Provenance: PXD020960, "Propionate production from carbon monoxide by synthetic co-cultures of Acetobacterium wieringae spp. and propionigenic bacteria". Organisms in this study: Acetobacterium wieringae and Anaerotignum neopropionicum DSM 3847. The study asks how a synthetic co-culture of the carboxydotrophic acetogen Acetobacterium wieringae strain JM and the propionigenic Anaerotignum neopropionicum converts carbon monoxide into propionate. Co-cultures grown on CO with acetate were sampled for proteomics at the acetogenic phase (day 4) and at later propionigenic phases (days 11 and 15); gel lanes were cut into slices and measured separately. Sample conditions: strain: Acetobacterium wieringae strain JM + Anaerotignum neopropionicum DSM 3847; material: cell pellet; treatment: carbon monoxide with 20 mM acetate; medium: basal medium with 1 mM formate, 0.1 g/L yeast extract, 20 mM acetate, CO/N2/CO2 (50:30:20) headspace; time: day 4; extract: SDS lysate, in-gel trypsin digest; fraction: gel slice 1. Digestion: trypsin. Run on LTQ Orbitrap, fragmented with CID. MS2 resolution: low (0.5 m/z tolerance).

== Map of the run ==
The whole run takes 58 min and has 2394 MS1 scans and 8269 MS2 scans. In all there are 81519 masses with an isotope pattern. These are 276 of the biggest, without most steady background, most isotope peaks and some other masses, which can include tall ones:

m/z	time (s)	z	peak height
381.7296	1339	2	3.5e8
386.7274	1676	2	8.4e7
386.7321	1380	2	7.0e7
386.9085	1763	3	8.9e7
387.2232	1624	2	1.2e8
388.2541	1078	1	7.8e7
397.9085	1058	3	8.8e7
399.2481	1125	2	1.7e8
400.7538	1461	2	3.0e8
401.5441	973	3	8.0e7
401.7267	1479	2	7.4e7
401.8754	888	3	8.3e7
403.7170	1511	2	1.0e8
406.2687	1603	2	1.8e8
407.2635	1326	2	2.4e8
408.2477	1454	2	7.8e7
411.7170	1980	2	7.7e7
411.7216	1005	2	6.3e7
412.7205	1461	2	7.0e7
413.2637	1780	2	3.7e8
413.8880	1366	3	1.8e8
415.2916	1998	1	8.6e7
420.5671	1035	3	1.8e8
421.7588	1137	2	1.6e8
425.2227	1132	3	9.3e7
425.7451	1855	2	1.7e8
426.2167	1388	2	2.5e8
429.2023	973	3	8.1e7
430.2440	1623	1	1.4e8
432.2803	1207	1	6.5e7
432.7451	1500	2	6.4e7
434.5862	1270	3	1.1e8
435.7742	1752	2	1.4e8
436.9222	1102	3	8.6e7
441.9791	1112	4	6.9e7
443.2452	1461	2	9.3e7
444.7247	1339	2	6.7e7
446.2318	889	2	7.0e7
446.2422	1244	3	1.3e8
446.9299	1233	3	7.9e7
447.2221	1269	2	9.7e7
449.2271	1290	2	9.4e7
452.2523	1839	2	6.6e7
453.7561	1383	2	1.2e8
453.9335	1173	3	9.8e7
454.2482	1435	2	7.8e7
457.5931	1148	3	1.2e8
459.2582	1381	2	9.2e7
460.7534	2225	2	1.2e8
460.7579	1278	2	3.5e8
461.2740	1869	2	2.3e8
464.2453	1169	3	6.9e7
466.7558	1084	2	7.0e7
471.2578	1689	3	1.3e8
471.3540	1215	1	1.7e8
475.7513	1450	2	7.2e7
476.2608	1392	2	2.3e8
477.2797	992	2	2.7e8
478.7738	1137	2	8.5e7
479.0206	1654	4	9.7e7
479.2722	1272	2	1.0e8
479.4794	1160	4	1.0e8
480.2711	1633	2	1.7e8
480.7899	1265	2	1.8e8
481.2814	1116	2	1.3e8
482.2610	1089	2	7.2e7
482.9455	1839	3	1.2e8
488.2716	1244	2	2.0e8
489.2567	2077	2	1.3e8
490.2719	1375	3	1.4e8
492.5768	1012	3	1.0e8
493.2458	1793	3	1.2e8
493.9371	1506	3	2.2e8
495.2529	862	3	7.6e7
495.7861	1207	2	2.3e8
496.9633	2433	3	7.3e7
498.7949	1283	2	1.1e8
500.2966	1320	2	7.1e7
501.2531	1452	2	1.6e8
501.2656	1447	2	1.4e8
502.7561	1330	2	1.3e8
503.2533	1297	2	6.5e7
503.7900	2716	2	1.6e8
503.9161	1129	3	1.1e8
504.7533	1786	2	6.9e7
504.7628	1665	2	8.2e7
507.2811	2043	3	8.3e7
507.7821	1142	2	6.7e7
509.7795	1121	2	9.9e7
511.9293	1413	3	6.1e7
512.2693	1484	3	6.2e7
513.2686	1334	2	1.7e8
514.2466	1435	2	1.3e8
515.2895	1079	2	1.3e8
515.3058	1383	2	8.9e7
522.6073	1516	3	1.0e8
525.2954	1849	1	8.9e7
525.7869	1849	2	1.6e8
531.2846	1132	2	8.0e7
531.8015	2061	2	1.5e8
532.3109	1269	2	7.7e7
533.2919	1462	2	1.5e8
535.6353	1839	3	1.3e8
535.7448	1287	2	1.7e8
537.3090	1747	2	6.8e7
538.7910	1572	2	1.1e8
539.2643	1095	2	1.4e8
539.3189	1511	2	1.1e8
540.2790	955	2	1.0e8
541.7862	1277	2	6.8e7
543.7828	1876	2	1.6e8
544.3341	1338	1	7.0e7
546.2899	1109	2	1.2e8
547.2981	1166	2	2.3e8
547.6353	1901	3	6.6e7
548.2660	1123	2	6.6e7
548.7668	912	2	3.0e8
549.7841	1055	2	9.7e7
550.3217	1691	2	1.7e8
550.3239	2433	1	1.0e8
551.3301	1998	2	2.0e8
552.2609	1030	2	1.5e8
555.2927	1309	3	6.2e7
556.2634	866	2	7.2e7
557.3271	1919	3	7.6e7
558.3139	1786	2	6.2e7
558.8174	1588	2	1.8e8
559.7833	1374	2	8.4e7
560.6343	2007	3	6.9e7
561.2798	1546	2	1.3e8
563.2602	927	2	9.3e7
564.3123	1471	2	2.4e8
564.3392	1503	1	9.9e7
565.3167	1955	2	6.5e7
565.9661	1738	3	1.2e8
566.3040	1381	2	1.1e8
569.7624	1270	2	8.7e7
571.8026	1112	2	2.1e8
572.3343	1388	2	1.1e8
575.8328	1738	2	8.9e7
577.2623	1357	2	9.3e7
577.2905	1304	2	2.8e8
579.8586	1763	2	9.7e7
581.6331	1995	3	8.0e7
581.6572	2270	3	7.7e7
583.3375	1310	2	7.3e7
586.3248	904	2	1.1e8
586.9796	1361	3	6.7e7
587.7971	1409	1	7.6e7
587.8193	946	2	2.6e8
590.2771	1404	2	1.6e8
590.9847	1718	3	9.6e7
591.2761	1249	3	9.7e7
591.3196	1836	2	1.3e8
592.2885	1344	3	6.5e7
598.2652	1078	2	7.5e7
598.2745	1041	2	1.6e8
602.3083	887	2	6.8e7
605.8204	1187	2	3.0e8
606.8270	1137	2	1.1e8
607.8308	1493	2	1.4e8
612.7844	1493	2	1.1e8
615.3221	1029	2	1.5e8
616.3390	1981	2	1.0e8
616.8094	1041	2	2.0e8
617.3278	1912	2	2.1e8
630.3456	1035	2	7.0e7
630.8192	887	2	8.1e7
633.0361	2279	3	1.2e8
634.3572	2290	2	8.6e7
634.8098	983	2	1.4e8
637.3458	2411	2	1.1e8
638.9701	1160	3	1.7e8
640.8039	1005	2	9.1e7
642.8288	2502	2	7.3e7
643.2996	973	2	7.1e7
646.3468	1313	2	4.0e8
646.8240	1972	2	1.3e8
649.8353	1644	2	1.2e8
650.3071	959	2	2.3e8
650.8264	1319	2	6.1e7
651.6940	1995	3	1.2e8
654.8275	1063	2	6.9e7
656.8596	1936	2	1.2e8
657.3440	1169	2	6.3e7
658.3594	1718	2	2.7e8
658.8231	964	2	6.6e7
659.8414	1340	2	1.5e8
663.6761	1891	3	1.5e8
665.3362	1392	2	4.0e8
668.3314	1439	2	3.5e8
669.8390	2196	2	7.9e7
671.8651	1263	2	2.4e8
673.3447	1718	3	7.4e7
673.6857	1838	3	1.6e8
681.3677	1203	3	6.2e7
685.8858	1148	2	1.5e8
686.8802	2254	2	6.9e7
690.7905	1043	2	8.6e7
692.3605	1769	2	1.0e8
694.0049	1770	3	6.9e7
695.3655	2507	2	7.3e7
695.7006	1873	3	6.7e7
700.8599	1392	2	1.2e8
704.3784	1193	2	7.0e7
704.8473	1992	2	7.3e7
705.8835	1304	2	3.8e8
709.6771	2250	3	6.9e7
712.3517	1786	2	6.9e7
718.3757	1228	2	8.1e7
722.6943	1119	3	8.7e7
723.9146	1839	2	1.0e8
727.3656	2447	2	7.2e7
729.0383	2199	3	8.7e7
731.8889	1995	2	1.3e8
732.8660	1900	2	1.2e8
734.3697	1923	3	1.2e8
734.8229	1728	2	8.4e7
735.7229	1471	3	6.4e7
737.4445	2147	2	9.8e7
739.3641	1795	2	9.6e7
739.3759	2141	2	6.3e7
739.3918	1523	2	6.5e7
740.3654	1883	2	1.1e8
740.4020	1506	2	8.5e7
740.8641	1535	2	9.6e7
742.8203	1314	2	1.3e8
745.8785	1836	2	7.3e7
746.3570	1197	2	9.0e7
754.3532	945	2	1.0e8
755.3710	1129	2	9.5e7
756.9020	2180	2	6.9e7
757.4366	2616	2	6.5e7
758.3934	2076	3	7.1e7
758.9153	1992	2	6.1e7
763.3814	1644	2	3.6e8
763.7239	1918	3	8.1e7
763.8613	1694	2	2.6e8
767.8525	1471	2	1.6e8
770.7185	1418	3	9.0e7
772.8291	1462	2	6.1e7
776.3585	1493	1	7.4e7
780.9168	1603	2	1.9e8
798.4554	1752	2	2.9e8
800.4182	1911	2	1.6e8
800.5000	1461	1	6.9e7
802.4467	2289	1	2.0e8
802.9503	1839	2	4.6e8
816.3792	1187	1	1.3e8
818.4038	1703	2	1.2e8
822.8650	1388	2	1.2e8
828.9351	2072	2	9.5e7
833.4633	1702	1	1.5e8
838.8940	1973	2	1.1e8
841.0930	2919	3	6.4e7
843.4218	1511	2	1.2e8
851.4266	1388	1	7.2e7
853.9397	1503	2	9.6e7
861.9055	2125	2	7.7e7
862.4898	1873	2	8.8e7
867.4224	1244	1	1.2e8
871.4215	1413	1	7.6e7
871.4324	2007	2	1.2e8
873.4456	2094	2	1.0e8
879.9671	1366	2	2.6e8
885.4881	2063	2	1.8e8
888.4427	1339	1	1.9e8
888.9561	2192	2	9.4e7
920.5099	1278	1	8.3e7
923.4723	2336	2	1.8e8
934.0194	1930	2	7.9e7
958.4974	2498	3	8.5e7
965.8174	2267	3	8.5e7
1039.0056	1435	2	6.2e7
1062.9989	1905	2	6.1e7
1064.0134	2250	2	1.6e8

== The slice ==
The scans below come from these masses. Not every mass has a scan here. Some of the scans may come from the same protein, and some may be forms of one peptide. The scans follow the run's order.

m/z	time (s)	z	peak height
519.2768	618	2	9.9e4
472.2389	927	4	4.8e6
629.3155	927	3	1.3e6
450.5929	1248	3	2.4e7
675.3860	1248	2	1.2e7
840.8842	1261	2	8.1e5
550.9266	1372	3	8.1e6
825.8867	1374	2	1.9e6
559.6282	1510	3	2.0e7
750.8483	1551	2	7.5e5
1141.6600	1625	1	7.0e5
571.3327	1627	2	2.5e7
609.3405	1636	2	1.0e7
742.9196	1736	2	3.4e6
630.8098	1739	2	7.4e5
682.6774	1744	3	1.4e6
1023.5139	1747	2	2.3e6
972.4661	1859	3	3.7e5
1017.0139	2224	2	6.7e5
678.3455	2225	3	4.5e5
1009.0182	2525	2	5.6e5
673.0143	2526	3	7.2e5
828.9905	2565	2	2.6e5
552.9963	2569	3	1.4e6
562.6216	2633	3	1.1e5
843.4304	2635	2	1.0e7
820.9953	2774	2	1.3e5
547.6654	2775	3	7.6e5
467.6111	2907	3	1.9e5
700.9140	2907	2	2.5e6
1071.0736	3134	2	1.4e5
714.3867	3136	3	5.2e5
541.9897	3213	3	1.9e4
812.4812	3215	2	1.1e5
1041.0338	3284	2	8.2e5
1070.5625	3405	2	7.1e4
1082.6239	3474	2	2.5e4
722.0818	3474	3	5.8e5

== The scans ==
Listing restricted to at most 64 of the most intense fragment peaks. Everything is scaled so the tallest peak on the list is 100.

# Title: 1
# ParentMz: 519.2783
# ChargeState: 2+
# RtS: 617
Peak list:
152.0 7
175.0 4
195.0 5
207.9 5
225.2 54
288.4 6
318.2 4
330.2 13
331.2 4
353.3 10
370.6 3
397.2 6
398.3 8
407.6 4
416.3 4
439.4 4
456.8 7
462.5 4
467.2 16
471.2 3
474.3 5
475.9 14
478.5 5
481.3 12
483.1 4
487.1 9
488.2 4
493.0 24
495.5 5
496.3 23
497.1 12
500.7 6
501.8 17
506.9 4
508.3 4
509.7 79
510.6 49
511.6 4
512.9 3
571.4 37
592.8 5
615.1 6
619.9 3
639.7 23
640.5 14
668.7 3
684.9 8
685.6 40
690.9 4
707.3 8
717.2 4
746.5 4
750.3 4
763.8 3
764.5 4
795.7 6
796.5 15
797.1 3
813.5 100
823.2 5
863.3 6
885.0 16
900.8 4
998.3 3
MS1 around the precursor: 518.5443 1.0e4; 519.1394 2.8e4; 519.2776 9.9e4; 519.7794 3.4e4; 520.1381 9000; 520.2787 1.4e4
Candidate sequences:
* SHQNPSVIR, firm
Fragment annotation:
ion	m/z
y7	813.5
b2	225.2
y6	685.6
y5	571.4
b4	467.2
y7-NH3	796.5
y8++	475.9
b3	353.3
y2	288.4
y4	474.3
y1	175.0
b7	750.3

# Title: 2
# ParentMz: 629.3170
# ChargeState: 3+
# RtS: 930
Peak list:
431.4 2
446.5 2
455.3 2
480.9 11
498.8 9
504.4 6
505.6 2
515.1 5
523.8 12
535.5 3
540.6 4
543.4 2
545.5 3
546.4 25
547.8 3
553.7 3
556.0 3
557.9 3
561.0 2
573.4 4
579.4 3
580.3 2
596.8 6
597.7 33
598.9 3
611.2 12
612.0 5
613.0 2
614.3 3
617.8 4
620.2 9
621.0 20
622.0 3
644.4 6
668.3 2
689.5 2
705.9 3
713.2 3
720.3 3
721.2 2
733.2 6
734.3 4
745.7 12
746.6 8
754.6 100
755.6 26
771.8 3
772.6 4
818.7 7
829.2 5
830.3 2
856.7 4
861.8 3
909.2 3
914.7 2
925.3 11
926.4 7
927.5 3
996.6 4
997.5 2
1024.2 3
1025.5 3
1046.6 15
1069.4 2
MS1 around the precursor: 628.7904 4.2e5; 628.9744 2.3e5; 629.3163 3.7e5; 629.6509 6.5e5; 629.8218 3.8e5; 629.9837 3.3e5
Candidate sequences:
* YSKPGNGIC[Carbamidomethyl]HQVQIER, firm
Fragment annotation:
ion	m/z
y13++	754.6
y10-H2O++	611.2
y13-H2O++ or y13-NH3++	745.7
y10++	620.2
y5	644.4
y8	1069.4

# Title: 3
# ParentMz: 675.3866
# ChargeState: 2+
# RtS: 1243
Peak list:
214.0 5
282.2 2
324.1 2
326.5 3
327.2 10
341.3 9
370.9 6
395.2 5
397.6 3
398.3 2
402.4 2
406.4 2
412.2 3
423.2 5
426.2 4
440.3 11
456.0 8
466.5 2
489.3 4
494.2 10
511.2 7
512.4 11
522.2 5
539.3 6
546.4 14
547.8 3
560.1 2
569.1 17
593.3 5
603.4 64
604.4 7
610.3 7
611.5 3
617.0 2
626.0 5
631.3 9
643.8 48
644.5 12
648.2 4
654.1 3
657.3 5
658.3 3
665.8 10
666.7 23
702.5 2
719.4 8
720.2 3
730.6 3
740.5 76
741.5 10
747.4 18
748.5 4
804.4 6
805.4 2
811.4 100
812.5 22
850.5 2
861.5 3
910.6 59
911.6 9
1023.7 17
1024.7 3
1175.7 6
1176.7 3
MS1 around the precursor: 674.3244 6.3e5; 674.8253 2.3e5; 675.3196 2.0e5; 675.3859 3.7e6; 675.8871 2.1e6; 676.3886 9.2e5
Candidate sequences:
* VNLLVAHGGSNIR, firm
Fragment annotation:
ion	m/z
y8	811.4
y7	740.5
y6	603.4
y9	910.6
precursor-H2O++	666.7
y8 M+1	812.5
b7	747.4
y11++	569.1
y10	1023.7
y5	546.4
b4	440.3
y10++	512.4
b3	327.2
y7 M+1	741.5
y9 M+1	911.6
y9++	456.0
b6	610.3
y6 M+1	604.4
b5	539.3
b8	804.4
b12	1175.7
y7++	370.9
b6-NH3	593.3
y12++	626.0
b4-NH3	423.2
b2	214.0
y4	489.3
b7 M+1	748.5
b6 M+1	611.5
b9	861.5
b7-NH3	730.6
b12 M+1	1176.7
y10 M+1	1024.7
y8++	406.4
y3	402.4
b8 M+1	805.4

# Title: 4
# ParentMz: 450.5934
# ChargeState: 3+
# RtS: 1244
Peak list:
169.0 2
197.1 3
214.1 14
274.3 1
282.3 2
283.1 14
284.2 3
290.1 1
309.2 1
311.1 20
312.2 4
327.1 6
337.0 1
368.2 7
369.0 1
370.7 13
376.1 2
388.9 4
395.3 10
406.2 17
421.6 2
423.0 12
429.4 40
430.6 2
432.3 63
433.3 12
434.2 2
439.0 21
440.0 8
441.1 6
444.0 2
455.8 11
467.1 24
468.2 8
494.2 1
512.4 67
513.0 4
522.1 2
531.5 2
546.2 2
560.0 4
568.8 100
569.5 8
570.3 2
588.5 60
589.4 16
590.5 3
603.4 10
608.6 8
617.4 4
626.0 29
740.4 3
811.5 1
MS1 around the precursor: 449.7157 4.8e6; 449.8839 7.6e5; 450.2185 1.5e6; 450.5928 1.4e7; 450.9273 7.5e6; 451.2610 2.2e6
The same neutral mass as scan 3, in a different charge state and at about the same time. Shared peaks include scan 3's y7, y7++, y8, y8++, y9++, y10++, y11++ and y12++.
Candidate sequences:
* VNLLVAHGGSNIR, firm
Fragment annotation:
ion	m/z
y11++	568.8
y10++	512.4
b12++	588.5
y12++	626.0
y8++	406.2
b2	214.1
y7++	370.7
y9++	455.8
y6	603.4
b3	327.1
y11-H2O++	560.0
b2-NH3	197.1
y7	740.4
y5	546.2
y8	811.5

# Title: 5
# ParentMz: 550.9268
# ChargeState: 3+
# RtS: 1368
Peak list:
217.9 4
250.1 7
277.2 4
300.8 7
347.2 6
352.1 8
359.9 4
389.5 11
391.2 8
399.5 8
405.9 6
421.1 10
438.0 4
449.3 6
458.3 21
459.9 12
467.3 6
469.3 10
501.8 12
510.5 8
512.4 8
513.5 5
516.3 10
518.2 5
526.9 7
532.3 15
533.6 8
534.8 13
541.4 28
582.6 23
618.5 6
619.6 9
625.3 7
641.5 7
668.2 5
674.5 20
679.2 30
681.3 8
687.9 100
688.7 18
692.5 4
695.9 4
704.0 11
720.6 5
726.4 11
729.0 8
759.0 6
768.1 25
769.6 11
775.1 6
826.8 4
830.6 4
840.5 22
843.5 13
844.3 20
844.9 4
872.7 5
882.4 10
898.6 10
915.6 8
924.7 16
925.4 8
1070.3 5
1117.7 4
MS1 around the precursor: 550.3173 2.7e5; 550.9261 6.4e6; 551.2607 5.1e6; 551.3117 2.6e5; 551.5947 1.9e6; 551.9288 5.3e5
Candidate sequences:
* LYEEYLEEPNSHK, firm
Fragment annotation:
ion	m/z
y11++	687.9
y5	582.6
y7	840.5
y12++	769.6
y7++	421.1
y4-H2O	467.3
b2	277.2

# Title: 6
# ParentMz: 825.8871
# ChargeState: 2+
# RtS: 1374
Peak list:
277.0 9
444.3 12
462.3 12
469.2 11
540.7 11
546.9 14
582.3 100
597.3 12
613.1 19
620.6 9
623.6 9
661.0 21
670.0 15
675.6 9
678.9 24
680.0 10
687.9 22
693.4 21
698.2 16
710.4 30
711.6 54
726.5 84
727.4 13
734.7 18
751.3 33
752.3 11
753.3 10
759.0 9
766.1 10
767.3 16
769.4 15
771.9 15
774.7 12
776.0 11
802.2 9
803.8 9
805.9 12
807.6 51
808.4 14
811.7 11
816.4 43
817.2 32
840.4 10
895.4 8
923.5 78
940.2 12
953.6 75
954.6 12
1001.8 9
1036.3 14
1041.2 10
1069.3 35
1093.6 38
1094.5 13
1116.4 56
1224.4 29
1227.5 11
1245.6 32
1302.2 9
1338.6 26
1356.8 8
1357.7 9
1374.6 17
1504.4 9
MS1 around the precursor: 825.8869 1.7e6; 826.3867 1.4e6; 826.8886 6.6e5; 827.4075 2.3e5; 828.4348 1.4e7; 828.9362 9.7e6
Same neutral mass as scan 5, at another charge and at about the same time. Shared peaks include scan 5's b2, y5, y7, y11++ and y12++.
Candidate sequences:
* LYEEYLEEPNSHK, firm
Fragment annotation:
ion	m/z
y5	582.3
y8	953.6
y9	1116.4
y6	711.6
precursor-H2O++	816.4
b8	1069.3
y10	1245.6
y11++	687.9
y11	1374.6
b5	698.2
y12++	769.4
y8 M+1	954.6
y10-H2O	1227.5
y7	840.4
y10++	623.6
b2	277.0

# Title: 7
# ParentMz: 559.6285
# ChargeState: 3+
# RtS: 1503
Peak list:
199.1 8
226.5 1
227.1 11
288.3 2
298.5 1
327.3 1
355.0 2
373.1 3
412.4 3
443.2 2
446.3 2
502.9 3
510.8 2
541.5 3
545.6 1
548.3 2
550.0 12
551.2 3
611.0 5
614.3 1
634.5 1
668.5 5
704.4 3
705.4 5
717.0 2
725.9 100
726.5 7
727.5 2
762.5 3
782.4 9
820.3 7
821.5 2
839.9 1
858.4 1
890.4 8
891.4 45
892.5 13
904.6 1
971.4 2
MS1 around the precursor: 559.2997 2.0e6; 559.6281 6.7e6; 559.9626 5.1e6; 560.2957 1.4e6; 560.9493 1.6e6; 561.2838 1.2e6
Candidate sequences:
* LIDDLSTSVVRDESK, good
Fragment annotation:
ion	m/z
y13++	725.9
b2	227.1
y14++	782.4
a2	199.1
y12++	668.5
y11++	611.0
y13-H2O++	717.0

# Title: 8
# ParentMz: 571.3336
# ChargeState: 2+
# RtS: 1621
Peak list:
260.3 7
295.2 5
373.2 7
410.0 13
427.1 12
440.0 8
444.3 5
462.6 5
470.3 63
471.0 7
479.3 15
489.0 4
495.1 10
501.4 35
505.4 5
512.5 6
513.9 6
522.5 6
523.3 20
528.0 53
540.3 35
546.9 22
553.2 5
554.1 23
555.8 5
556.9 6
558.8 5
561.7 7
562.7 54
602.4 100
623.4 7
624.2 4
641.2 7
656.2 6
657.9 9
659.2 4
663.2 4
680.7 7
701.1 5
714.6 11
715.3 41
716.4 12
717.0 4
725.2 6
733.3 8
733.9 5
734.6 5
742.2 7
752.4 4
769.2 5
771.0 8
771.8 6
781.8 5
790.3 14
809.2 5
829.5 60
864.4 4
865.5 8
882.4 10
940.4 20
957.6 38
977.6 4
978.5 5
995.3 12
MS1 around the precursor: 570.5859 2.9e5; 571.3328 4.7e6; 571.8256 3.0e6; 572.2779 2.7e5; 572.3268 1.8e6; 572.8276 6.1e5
Candidate sequences:
* SPQNITGALLK, firm
Fragment annotation:
ion	m/z
y6	602.4
y8	829.5
precursor-H2O++	562.7
y10++	528.0
y7	715.3
y9	957.6
y5	501.4
b5	540.3
b5-NH3	523.3
y9++	479.3
b4	427.1
y7 M+1	716.4
b9	882.4
b9-NH3	865.5
y3	373.2
y2	260.3
y4	444.3
b3-H2O	295.2
b10-NH3	978.5
b8-NH3	752.4
b10-H2O	977.6
b9-H2O	864.4

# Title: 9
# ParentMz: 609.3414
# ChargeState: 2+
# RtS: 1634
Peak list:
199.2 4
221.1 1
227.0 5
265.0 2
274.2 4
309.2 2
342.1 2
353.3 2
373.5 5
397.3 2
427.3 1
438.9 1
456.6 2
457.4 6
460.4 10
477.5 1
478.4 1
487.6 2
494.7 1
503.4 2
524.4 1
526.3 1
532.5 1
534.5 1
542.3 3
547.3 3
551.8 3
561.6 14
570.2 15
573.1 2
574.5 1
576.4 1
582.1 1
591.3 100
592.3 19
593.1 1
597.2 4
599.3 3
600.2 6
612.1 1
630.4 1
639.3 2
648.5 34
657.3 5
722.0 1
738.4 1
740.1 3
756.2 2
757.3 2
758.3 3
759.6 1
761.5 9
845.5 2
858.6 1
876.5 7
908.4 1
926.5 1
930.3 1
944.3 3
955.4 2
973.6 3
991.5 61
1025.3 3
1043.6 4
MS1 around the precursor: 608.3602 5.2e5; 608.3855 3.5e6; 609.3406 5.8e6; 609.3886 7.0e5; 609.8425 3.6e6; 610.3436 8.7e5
Candidate sequences:
* LIDDLSTSVVR, firm
Fragment annotation:
ion	m/z
y9	991.5
y6	648.5
b5	570.2
y5	561.6
y4	460.4
y7	761.5
y8	876.5
b4	457.4
b2	227.0
b6	657.3
y3	373.5
a2	199.2
b10	1043.6
y2	274.2
b7	758.3
a5	542.3
y9-H2O	973.6

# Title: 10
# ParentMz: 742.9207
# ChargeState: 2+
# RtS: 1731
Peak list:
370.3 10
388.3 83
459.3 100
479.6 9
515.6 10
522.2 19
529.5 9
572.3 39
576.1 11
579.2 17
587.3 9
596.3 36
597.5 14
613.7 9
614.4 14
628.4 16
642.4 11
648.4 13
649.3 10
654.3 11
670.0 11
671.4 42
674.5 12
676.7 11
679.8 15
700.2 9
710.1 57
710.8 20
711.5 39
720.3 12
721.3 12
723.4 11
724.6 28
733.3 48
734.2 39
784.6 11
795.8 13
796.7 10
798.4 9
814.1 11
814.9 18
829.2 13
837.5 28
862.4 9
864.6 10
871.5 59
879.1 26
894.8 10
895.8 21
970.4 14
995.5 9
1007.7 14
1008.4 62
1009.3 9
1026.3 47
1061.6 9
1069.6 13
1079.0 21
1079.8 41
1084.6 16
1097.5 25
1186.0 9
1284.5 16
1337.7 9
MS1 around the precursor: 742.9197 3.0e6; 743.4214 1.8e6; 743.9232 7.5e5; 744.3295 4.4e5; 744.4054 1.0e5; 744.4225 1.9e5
Candidate sequences:
* TVAENVSLVIAPGSK, firm
Fragment annotation:
ion	m/z
y5	459.3
y4	388.3
y9	871.5
b10	1026.3
y7	671.4
y6	572.3
b6-H2O	596.3
b11	1097.5
y13	1284.5
y11	1084.6
y10	970.4
b6	614.4
y7-NH3	654.3

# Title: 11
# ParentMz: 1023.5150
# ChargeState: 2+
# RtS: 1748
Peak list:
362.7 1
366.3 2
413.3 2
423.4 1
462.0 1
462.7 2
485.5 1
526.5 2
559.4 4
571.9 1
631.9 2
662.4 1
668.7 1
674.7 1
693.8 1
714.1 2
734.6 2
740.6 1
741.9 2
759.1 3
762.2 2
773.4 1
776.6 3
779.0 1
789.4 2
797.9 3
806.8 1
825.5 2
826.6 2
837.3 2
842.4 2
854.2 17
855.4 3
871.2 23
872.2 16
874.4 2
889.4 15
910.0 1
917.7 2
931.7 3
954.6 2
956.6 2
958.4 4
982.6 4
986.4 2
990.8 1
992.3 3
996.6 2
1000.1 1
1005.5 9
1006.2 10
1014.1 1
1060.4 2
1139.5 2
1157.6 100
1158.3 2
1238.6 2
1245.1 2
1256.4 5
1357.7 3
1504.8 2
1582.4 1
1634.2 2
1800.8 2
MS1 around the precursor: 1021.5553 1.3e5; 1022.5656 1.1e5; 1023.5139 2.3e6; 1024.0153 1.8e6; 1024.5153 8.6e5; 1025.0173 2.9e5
Candidate sequences:
* INGQEM[Oxidation]TVPEGTTILEAAR, firm
Fragment annotation:
ion	m/z
y11	1157.6
b8-H2O	871.2
b8-H2O M+1	872.2
b8	889.4
b12-NH3	1256.4
y5	559.4
y9	931.7
y11-H2O	1139.5
y14	1504.8
y12-H2O	1238.6
y8	874.4

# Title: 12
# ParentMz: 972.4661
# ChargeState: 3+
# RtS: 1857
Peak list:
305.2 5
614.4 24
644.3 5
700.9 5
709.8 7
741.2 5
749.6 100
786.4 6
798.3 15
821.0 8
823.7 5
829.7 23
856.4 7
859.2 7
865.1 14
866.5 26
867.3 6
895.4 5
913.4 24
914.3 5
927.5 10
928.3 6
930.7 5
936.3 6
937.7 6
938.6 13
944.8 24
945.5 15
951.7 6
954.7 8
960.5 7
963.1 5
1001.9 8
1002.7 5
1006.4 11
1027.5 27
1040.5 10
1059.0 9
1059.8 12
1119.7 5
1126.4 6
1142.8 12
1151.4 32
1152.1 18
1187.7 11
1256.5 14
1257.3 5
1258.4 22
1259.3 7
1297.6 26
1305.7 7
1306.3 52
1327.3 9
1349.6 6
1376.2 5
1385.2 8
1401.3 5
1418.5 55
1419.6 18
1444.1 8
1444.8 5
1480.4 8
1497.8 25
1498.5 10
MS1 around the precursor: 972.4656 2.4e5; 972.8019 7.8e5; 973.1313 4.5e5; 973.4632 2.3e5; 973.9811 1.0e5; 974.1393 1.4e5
Candidate sequences:
* LADTHFIELM[Oxidation]AC[Carbamidomethyl]PGGC[Carbamidomethyl]VNGGGQPIVSAK, firm
Fragment annotation:
ion	m/z
y16++	749.6
b12	1418.5
b25++	1306.3
b22++	1151.4
y11	1027.5
b25-NH3++ or b25-H2O++	1297.6
y16	1497.8
y10	913.4
y6	614.4
b17++	944.8
y17++	829.7
y24++ or b11	1258.4
b12 M+1	1419.6
b7	798.3
b24++	1256.5
y18++	865.1
y19++	938.6
y21++	1059.8
b22-H2O++ or b22-NH3++	1142.8
b10	1187.7
b8	927.5
b9	1040.5
b20++	1059.0
b27++	1385.2
b18++	1001.9
b12++	709.8
y9	856.4
b26++	1349.6
y12	1126.4
y10 M+1	914.3
b27-H2O++	1376.2
y15++	700.9
y3	305.2

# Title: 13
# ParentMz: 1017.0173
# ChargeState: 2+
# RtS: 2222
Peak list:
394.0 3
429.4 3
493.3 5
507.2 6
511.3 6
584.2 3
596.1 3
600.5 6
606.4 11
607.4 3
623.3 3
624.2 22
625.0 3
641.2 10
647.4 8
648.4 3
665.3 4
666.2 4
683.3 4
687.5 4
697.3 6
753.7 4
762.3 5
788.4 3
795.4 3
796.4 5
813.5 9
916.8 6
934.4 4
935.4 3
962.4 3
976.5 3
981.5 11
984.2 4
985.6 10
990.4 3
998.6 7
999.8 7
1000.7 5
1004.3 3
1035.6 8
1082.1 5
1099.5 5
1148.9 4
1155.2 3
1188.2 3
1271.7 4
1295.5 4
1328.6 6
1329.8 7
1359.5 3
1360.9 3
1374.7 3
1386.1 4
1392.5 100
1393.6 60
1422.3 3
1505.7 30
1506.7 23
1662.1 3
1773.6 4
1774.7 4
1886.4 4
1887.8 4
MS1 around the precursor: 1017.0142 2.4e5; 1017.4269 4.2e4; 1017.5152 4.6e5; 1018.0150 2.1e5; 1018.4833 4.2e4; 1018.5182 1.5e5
Candidate sequences:
* VTNGGVLPM[Oxidation]ITSC[Carbamidomethyl]SPGWIK, firm
Fragment annotation:
ion	m/z
y12	1392.5
y12 M+1	1393.6
y13	1505.7
y13 M+1	1506.7
b7-NH3	624.2
b10-NH3	981.5
b7	641.2
y9	1035.6
b10	998.6
b6-NH3	511.3
b13-H2O	1328.6
b11	1099.5
y8	934.4
y11	1295.5
y6	687.5
b7-H2O	623.3
y12-H2O	1374.7

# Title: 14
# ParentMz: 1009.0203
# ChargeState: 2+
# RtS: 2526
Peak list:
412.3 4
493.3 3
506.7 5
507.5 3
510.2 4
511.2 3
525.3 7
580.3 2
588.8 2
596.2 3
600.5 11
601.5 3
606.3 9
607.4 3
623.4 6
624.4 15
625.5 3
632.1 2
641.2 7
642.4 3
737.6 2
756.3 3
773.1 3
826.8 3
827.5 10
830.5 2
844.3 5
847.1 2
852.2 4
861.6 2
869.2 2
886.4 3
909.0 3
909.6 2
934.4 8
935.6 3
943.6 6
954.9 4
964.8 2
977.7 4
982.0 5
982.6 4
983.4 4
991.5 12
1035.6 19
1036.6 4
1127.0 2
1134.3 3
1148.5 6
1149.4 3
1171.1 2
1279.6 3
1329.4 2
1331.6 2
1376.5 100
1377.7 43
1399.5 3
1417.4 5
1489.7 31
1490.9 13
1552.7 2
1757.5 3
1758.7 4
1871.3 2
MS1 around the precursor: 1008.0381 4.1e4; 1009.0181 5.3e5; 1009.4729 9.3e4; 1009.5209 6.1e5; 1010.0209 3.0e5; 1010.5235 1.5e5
Against scan 13, this peptide measures about 15.99 Da lighter. Recurring here: scan 13's b7, y8 and y9. Moved by the same mass: scan 13's b10 to 982.6, y11 to 1279.6, y12 to 1376.5, y13 to 1489.7.
Candidate sequences:
* VTNGGVLPMITSC[Carbamidomethyl]SPGWIK, firm
Fragment annotation:
ion	m/z
y12	1376.5
y12 M+1	1377.7
y13	1489.7
y9	1035.6
b7-NH3	624.4
y13 M+1	1490.9
y5	600.5
y8	934.4
b7	641.2
y10	1148.5
b7-H2O	623.4
y9 M+1	1036.6
b5-NH3	412.3
b10	982.6
b6-H2O	510.2
y11	1279.6
b7-NH3 M+1	625.5
y5 M+1	601.5
y10 M+1	1149.4
b7 M+1	642.4
y8 M+1	935.6
b14-H2O	1399.5
y17++	909.0
b9	869.2

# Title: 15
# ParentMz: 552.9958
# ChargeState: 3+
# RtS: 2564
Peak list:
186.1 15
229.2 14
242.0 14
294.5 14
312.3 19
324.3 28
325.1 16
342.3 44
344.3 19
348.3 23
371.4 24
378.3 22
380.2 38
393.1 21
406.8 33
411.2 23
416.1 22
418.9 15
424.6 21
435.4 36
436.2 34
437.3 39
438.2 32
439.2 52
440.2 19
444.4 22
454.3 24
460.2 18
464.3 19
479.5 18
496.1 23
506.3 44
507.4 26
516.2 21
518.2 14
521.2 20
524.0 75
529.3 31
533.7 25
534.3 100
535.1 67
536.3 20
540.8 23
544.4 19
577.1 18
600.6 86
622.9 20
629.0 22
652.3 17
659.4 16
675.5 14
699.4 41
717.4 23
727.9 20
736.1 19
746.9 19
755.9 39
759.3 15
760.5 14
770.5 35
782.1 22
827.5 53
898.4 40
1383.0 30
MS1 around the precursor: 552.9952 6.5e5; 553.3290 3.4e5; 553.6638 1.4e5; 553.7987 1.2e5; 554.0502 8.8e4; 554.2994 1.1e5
Candidate sequences:
* QKEM[Oxidation]LLAGGLINLIK, firm
Fragment annotation:
ion	m/z
y5	600.6
y8	827.5
y10++	506.3
b13++	699.4
y9	898.4
b14++	755.9
b6++	380.2
b8-H2O++	435.4
y7	770.5
b7-H2O++	406.8
b10++	529.3
b8++	444.4
b7++	416.1
b4-NH3	516.2
b11-H2O++	577.1
b6	759.3
a2	229.2

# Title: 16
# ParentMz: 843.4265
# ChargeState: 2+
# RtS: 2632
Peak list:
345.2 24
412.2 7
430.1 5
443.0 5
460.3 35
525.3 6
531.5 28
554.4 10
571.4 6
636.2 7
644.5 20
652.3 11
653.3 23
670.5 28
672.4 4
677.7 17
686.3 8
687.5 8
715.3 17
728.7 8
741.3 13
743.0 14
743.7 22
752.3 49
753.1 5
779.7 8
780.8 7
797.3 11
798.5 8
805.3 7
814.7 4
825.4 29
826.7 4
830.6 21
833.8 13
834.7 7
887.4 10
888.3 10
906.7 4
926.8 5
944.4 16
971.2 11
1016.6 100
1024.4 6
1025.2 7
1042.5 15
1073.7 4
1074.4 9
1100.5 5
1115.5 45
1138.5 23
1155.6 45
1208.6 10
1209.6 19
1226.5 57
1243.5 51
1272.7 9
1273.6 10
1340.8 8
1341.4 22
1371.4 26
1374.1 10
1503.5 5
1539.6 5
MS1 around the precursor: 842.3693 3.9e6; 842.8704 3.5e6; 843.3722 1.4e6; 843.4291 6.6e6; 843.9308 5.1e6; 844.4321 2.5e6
Candidate sequences:
* SNIQQVWDAIADPTK, firm
Fragment annotation:
ion	m/z
y9	1016.6
b11	1226.5
y11	1243.5
b10	1155.6
y10	1115.5
y4	460.3
b6	670.5
y3	345.2
b10-NH3	1138.5
b6-NH3	653.3
b12	1341.4
y8	830.6
y6	644.5
b11-NH3	1209.6
y7	715.3
b9	1042.5
y13++	743.0
b6-H2O	652.3
b11-H2O	1208.6
b5-NH3	554.4
y12++	686.3
b5	571.4
b9-H2O	1024.4
b14	1539.6

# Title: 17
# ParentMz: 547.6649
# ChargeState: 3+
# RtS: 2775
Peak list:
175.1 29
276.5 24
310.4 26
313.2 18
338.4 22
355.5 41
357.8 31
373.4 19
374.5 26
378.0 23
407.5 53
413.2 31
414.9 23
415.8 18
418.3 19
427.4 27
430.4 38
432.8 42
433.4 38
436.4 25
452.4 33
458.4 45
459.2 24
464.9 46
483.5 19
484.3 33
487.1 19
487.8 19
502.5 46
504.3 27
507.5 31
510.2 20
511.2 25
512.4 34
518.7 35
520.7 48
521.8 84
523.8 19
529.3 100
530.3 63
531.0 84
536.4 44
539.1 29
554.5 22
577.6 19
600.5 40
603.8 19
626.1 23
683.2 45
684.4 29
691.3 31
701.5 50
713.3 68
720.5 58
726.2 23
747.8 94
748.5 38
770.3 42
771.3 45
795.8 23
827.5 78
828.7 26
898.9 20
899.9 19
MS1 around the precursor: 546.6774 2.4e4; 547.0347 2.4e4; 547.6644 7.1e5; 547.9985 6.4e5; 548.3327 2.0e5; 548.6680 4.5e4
Against scan 15, this peptide measures about 15.99 Da lighter. Shared peaks include that scan's y5, y7 and y8. Moved by the same mass, divided by the ion's charge: scan 15's b8++ to 436.4, b13++ to 691.3, b14++ to 747.8.
Candidate sequences:
* QKEMLLAGGLINLIK, firm
Fragment annotation:
ion	m/z
b14++	747.8
y8	827.5
y6	713.3
b9++	464.9
y7	770.3
y5	600.5
b13++	691.3
b8-H2O++	427.4
y8 M+1	828.7
b8++	436.4
b6-NH3	726.2
b11++	577.6
y4	487.1
y3	373.4

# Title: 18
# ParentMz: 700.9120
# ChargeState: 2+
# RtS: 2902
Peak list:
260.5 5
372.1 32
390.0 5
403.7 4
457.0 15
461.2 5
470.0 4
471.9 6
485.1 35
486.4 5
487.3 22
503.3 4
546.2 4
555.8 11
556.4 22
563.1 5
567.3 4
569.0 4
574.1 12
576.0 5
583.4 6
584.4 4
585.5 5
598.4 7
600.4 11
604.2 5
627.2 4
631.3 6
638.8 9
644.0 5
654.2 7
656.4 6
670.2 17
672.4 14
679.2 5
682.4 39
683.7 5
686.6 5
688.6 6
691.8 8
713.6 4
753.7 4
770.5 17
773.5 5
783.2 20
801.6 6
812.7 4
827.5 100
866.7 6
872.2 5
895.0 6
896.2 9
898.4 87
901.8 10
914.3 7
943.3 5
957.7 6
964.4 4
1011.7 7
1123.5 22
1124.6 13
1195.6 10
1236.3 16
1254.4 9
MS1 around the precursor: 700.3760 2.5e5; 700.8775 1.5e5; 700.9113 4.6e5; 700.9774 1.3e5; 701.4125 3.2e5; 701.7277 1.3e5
Compared with scan 15, this peptide measures about 256.16 Da lighter. The peaks in common include scan 15's y5, y7, y8 and y9. Moved by the same mass: scan 15's b6 to 503.3 (b4 here).
Candidate sequences:
* EM[Oxidation]LLAGGLINLIK, firm
Fragment annotation:
ion	m/z
y8	827.5
y9	898.4
b4-H2O	485.1
b3-H2O	372.1
b11-H2O	1123.5
b5-H2O	556.4
y4	487.3
b8-H2O	783.2
b7-H2O	670.2
y7	770.5
b5	574.1
y5	600.4
precursor-H2O++	691.8
y10	1011.7
b9	914.3
y5-NH3	583.4
b6	631.3
b3	390.0
b4	503.3
a5	546.2
y6	713.6

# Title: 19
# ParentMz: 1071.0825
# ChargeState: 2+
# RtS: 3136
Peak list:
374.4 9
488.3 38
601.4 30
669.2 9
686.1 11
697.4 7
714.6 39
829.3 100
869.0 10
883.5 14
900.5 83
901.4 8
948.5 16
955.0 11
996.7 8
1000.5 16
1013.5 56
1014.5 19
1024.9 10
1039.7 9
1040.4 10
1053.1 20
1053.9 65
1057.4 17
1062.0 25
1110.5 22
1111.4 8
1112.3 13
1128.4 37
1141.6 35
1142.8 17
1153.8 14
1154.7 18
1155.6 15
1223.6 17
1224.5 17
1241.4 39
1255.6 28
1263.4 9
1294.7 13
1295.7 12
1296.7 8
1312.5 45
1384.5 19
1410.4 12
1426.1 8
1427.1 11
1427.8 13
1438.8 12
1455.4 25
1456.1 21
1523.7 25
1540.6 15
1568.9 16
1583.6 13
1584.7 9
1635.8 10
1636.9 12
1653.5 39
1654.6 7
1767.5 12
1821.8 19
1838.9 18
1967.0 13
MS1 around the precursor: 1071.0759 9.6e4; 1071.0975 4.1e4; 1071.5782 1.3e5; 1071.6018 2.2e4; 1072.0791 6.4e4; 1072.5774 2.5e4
Candidate sequences:
* QVLTMLAENGALADLLNAGAR, good
Fragment annotation:
ion	m/z
y8	829.3
y9	900.5
y10	1013.5
b13	1312.5
b16	1653.5
y7	714.6
b12	1241.4
y5	488.3
b11	1128.4
y12	1141.6
y6	601.4
y13	1255.6
b15-NH3	1523.7
precursor-H2O++	1062.0
b11-H2O	1110.5
y14	1384.5
y10 M+1	1014.5
b18-NH3	1821.8
b18	1838.9
b12-NH3	1224.5
b12-H2O	1223.6
b10	1057.4
y16	1568.9
b9	1000.5
b15	1540.6
y9-NH3	883.5
b14	1427.8
b20	1967.0
b13-H2O	1294.7
b13-H2O M+1	1295.7
b16-NH3	1636.9
b6	686.1
b10-NH3	1040.4
b16-H2O	1635.8
b6-NH3	669.2
y9 M+1	901.4
y7-NH3	697.4
b16 M+1	1654.6

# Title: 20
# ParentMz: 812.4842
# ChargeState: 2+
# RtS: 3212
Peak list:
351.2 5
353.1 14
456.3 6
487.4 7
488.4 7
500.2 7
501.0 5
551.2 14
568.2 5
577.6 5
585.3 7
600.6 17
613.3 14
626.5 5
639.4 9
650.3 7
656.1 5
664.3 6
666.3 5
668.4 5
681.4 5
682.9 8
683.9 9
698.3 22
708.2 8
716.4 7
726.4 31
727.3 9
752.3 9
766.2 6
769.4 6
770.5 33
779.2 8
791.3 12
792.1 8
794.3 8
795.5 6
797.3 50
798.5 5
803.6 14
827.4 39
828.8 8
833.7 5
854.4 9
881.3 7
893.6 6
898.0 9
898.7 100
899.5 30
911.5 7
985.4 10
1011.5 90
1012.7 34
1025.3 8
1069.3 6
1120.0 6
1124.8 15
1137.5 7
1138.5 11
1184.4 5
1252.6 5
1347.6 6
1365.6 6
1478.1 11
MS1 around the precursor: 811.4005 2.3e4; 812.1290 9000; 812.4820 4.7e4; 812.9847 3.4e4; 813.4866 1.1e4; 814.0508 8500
Against scan 17, the neutral mass is about 17.02 Da lighter. Shared peaks include scan 17's y4, y5, y7 and y8. Moved by the same mass, divided by the ion's charge: that scan's b13++ to 682.9.
Candidate sequences:
* [Gln->pyro-Glu]-QKEMLLAGGLINLIK, firm
Fragment annotation:
ion	m/z
y9	898.7
y10	1011.5
b7	797.3
y8	827.4
y10 M+1	1012.7
y7	770.5
b6	726.4
y9 M+1	899.5
a6	698.3
y5	600.6
y11	1124.8
precursor-H2O++	803.6
b5	613.3
b14	1478.1
b6 M+1	727.3
y13-H2O++	683.9
b8	854.4
b13++	682.9
y4	487.4
b9	911.5
b11	1137.5
a5	585.3
b4	500.2
b9-H2O	893.6
a7	769.4
b3-H2O	351.2
b7 M+1	798.5

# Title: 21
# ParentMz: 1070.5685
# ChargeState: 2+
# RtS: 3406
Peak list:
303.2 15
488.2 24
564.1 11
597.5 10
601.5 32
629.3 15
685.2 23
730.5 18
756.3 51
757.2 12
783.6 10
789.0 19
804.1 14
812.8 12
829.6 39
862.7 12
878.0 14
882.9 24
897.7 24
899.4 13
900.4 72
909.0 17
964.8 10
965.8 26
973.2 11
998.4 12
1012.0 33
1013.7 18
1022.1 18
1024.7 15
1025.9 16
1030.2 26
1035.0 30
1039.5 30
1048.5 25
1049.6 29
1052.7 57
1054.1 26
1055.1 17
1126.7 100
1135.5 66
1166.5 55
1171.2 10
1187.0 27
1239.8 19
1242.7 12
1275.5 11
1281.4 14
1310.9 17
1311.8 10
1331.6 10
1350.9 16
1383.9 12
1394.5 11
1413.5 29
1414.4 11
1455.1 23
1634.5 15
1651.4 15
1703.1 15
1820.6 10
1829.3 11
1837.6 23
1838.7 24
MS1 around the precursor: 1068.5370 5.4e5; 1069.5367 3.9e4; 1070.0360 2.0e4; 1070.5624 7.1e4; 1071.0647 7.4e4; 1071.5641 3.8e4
Relative to scan 19, this peptide measures about 1.03 Da lighter. The peaks in common include scan 19's y5, y6, y8, y9 and y10.
Candidate sequences:
* [Gln->pyro-Glu]-QVLTM[Oxidation]LAENGALADLLNAGAR, good
Fragment annotation:
ion	m/z
y9	900.4
b7	756.3
y8	829.6
y6	601.5
b10-NH3	1039.5
y19++	965.8
y5	488.2
b6	685.2
y10	1013.7
y18++	909.0
y3	303.2
b7 M+1	757.2

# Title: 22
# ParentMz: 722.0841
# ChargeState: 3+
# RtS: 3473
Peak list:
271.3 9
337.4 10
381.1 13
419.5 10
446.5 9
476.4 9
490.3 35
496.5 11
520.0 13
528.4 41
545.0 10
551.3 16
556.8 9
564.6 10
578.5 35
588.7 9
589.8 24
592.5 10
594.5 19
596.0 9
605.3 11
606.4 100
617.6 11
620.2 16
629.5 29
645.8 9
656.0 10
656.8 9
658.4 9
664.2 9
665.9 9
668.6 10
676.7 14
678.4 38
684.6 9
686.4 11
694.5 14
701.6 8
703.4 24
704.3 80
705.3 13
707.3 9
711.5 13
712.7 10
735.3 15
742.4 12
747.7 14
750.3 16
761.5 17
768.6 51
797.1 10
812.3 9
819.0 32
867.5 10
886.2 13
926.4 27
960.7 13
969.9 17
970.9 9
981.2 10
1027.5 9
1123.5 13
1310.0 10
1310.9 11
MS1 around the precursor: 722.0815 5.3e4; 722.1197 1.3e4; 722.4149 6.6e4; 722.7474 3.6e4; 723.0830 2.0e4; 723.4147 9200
Candidate sequences:
* LLSPEAAAISALEGVLTNPLGK, fair
Fragment annotation:
ion	m/z
y12++	606.4
b16++	768.6
y5	528.4
b17++	819.0
y6	629.5
y19++	926.4
y20++	969.9
b8-H2O	735.3
y7	742.4
b20++	981.2
y10	1027.5

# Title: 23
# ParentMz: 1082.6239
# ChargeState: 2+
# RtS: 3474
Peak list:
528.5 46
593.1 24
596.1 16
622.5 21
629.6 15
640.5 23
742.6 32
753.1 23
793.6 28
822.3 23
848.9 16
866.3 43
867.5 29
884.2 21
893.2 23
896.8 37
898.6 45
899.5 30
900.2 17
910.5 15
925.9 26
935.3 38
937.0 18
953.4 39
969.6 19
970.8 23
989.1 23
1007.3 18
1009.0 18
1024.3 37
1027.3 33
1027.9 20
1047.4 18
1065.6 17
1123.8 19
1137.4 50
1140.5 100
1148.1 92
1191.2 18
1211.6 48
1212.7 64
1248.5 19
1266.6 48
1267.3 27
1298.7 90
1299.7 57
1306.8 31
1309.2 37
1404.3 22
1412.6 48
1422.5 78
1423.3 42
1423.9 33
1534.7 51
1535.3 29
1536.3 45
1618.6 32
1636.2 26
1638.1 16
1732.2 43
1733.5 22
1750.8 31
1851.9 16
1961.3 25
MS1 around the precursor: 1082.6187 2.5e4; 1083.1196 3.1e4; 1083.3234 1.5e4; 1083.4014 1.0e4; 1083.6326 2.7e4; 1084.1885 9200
Candidate sequences:
* LLSPEAAAISALEGVLTNPLGK, firm
Fragment annotation:
ion	m/z
y11	1140.5
y13	1298.7
b15	1422.5
y13 M+1	1299.7
b12	1137.4
y12	1211.6
b13	1266.6
y5	528.5
y9	898.6
b9	866.3
b10	953.4
b10-H2O	935.3
b11	1024.3
y10	1027.3
b18	1750.8
y9 M+1	899.5
b9 M+1	867.5
y19++	925.9
b6-H2O	593.1
b8	753.1
y20++	969.6
b13-H2O	1248.5

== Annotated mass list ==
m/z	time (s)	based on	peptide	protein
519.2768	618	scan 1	SHQNPSVIR	hndD
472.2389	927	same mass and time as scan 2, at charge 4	YSKPGNGIC[Carbamidomethyl]HQVQIER	Aconitate hydratase (A0ABY6HFN5)
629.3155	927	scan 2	YSKPGNGIC[Carbamidomethyl]HQVQIER	Aconitate hydratase (A0ABY6HFN5)
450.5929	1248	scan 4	VNLLVAHGGSNIR	hndD
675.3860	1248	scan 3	VNLLVAHGGSNIR	hndD
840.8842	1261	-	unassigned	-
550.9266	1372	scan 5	LYEEYLEEPNSHK	hndD
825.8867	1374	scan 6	LYEEYLEEPNSHK	hndD
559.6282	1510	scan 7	LIDDLSTSVVRDESK	hndD
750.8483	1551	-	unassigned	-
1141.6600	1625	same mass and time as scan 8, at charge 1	SPQNITGALLK	hndD
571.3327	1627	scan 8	SPQNITGALLK	hndD
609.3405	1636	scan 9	LIDDLSTSVVR	hndD
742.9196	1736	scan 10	TVAENVSLVIAPGSK	Aconitate hydratase (A0ABY6HFN5)
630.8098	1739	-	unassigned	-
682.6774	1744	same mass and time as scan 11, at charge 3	INGQEM[Oxidation]TVPEGTTILEAAR	hndD
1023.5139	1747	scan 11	INGQEM[Oxidation]TVPEGTTILEAAR	hndD
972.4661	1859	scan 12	LADTHFIELM[Oxidation]AC[Carbamidomethyl]PGGC[Carbamidomethyl]VNGGGQPIVSAK	hndD
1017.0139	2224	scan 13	VTNGGVLPM[Oxidation]ITSC[Carbamidomethyl]SPGWIK	hndD
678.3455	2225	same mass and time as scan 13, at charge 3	VTNGGVLPM[Oxidation]ITSC[Carbamidomethyl]SPGWIK	hndD
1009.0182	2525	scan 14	VTNGGVLPMITSC[Carbamidomethyl]SPGWIK	hndD
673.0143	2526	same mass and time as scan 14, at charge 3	VTNGGVLPMITSC[Carbamidomethyl]SPGWIK	hndD
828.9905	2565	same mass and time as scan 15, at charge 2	QKEM[Oxidation]LLAGGLINLIK	Aconitate hydratase (A0ABY6HFN5)
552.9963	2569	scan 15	QKEM[Oxidation]LLAGGLINLIK	Aconitate hydratase (A0ABY6HFN5)
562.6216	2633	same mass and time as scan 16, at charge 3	SNIQQVWDAIADPTK	hndD
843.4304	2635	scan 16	SNIQQVWDAIADPTK	hndD
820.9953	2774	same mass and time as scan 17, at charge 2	QKEMLLAGGLINLIK	Aconitate hydratase (A0ABY6HFN5)
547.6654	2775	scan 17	QKEMLLAGGLINLIK	Aconitate hydratase (A0ABY6HFN5)
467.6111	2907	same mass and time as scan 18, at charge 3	EM[Oxidation]LLAGGLINLIK	Aconitate hydratase (A0ABY6HFN5)
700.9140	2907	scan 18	EM[Oxidation]LLAGGLINLIK	Aconitate hydratase (A0ABY6HFN5)
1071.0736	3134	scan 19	QVLTMLAENGALADLLNAGAR	Aconitate hydratase (A0ABY6HFN5)
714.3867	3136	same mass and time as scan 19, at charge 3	QVLTMLAENGALADLLNAGAR	Aconitate hydratase (A0ABY6HFN5)
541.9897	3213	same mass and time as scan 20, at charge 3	[Gln->pyro-Glu]-QKEMLLAGGLINLIK	Aconitate hydratase (A0ABY6HFN5)
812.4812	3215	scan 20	[Gln->pyro-Glu]-QKEMLLAGGLINLIK	Aconitate hydratase (A0ABY6HFN5)
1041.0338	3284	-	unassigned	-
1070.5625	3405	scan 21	[Gln->pyro-Glu]-QVLTM[Oxidation]LAENGALADLLNAGAR	Aconitate hydratase (A0ABY6HFN5)
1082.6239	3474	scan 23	LLSPEAAAISALEGVLTNPLGK	Aconitate hydratase (A0ABY6HFN5)
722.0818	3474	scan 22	LLSPEAAAISALEGVLTNPLGK (uncertain)	Aconitate hydratase (A0ABY6HFN5), if the peptide is right

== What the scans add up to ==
- Scans 1, 3, 4, 5, 6, 7, 8, 9, 11, 12, 13, 14 and 16: 10 peptides of NADP-reducing hydrogenase subunit HndC (hndD, A0A1F2PKU0). These scans cover residues 8-26, 133-147, 210-224, 288-306, 324-334, 468-480, 491-518 and 546-567 of its 583 residues.
- Scans 2, 10, 15, 17, 18, 19, 20, 21 and 23: 6 peptides of Aconitate hydratase (LNN31_01775, A0ABY6HFN5). These scans cover residues 92-107, 316-351, 394-415 and 623-637 of its 640 residues. Scan 22 may belong here too.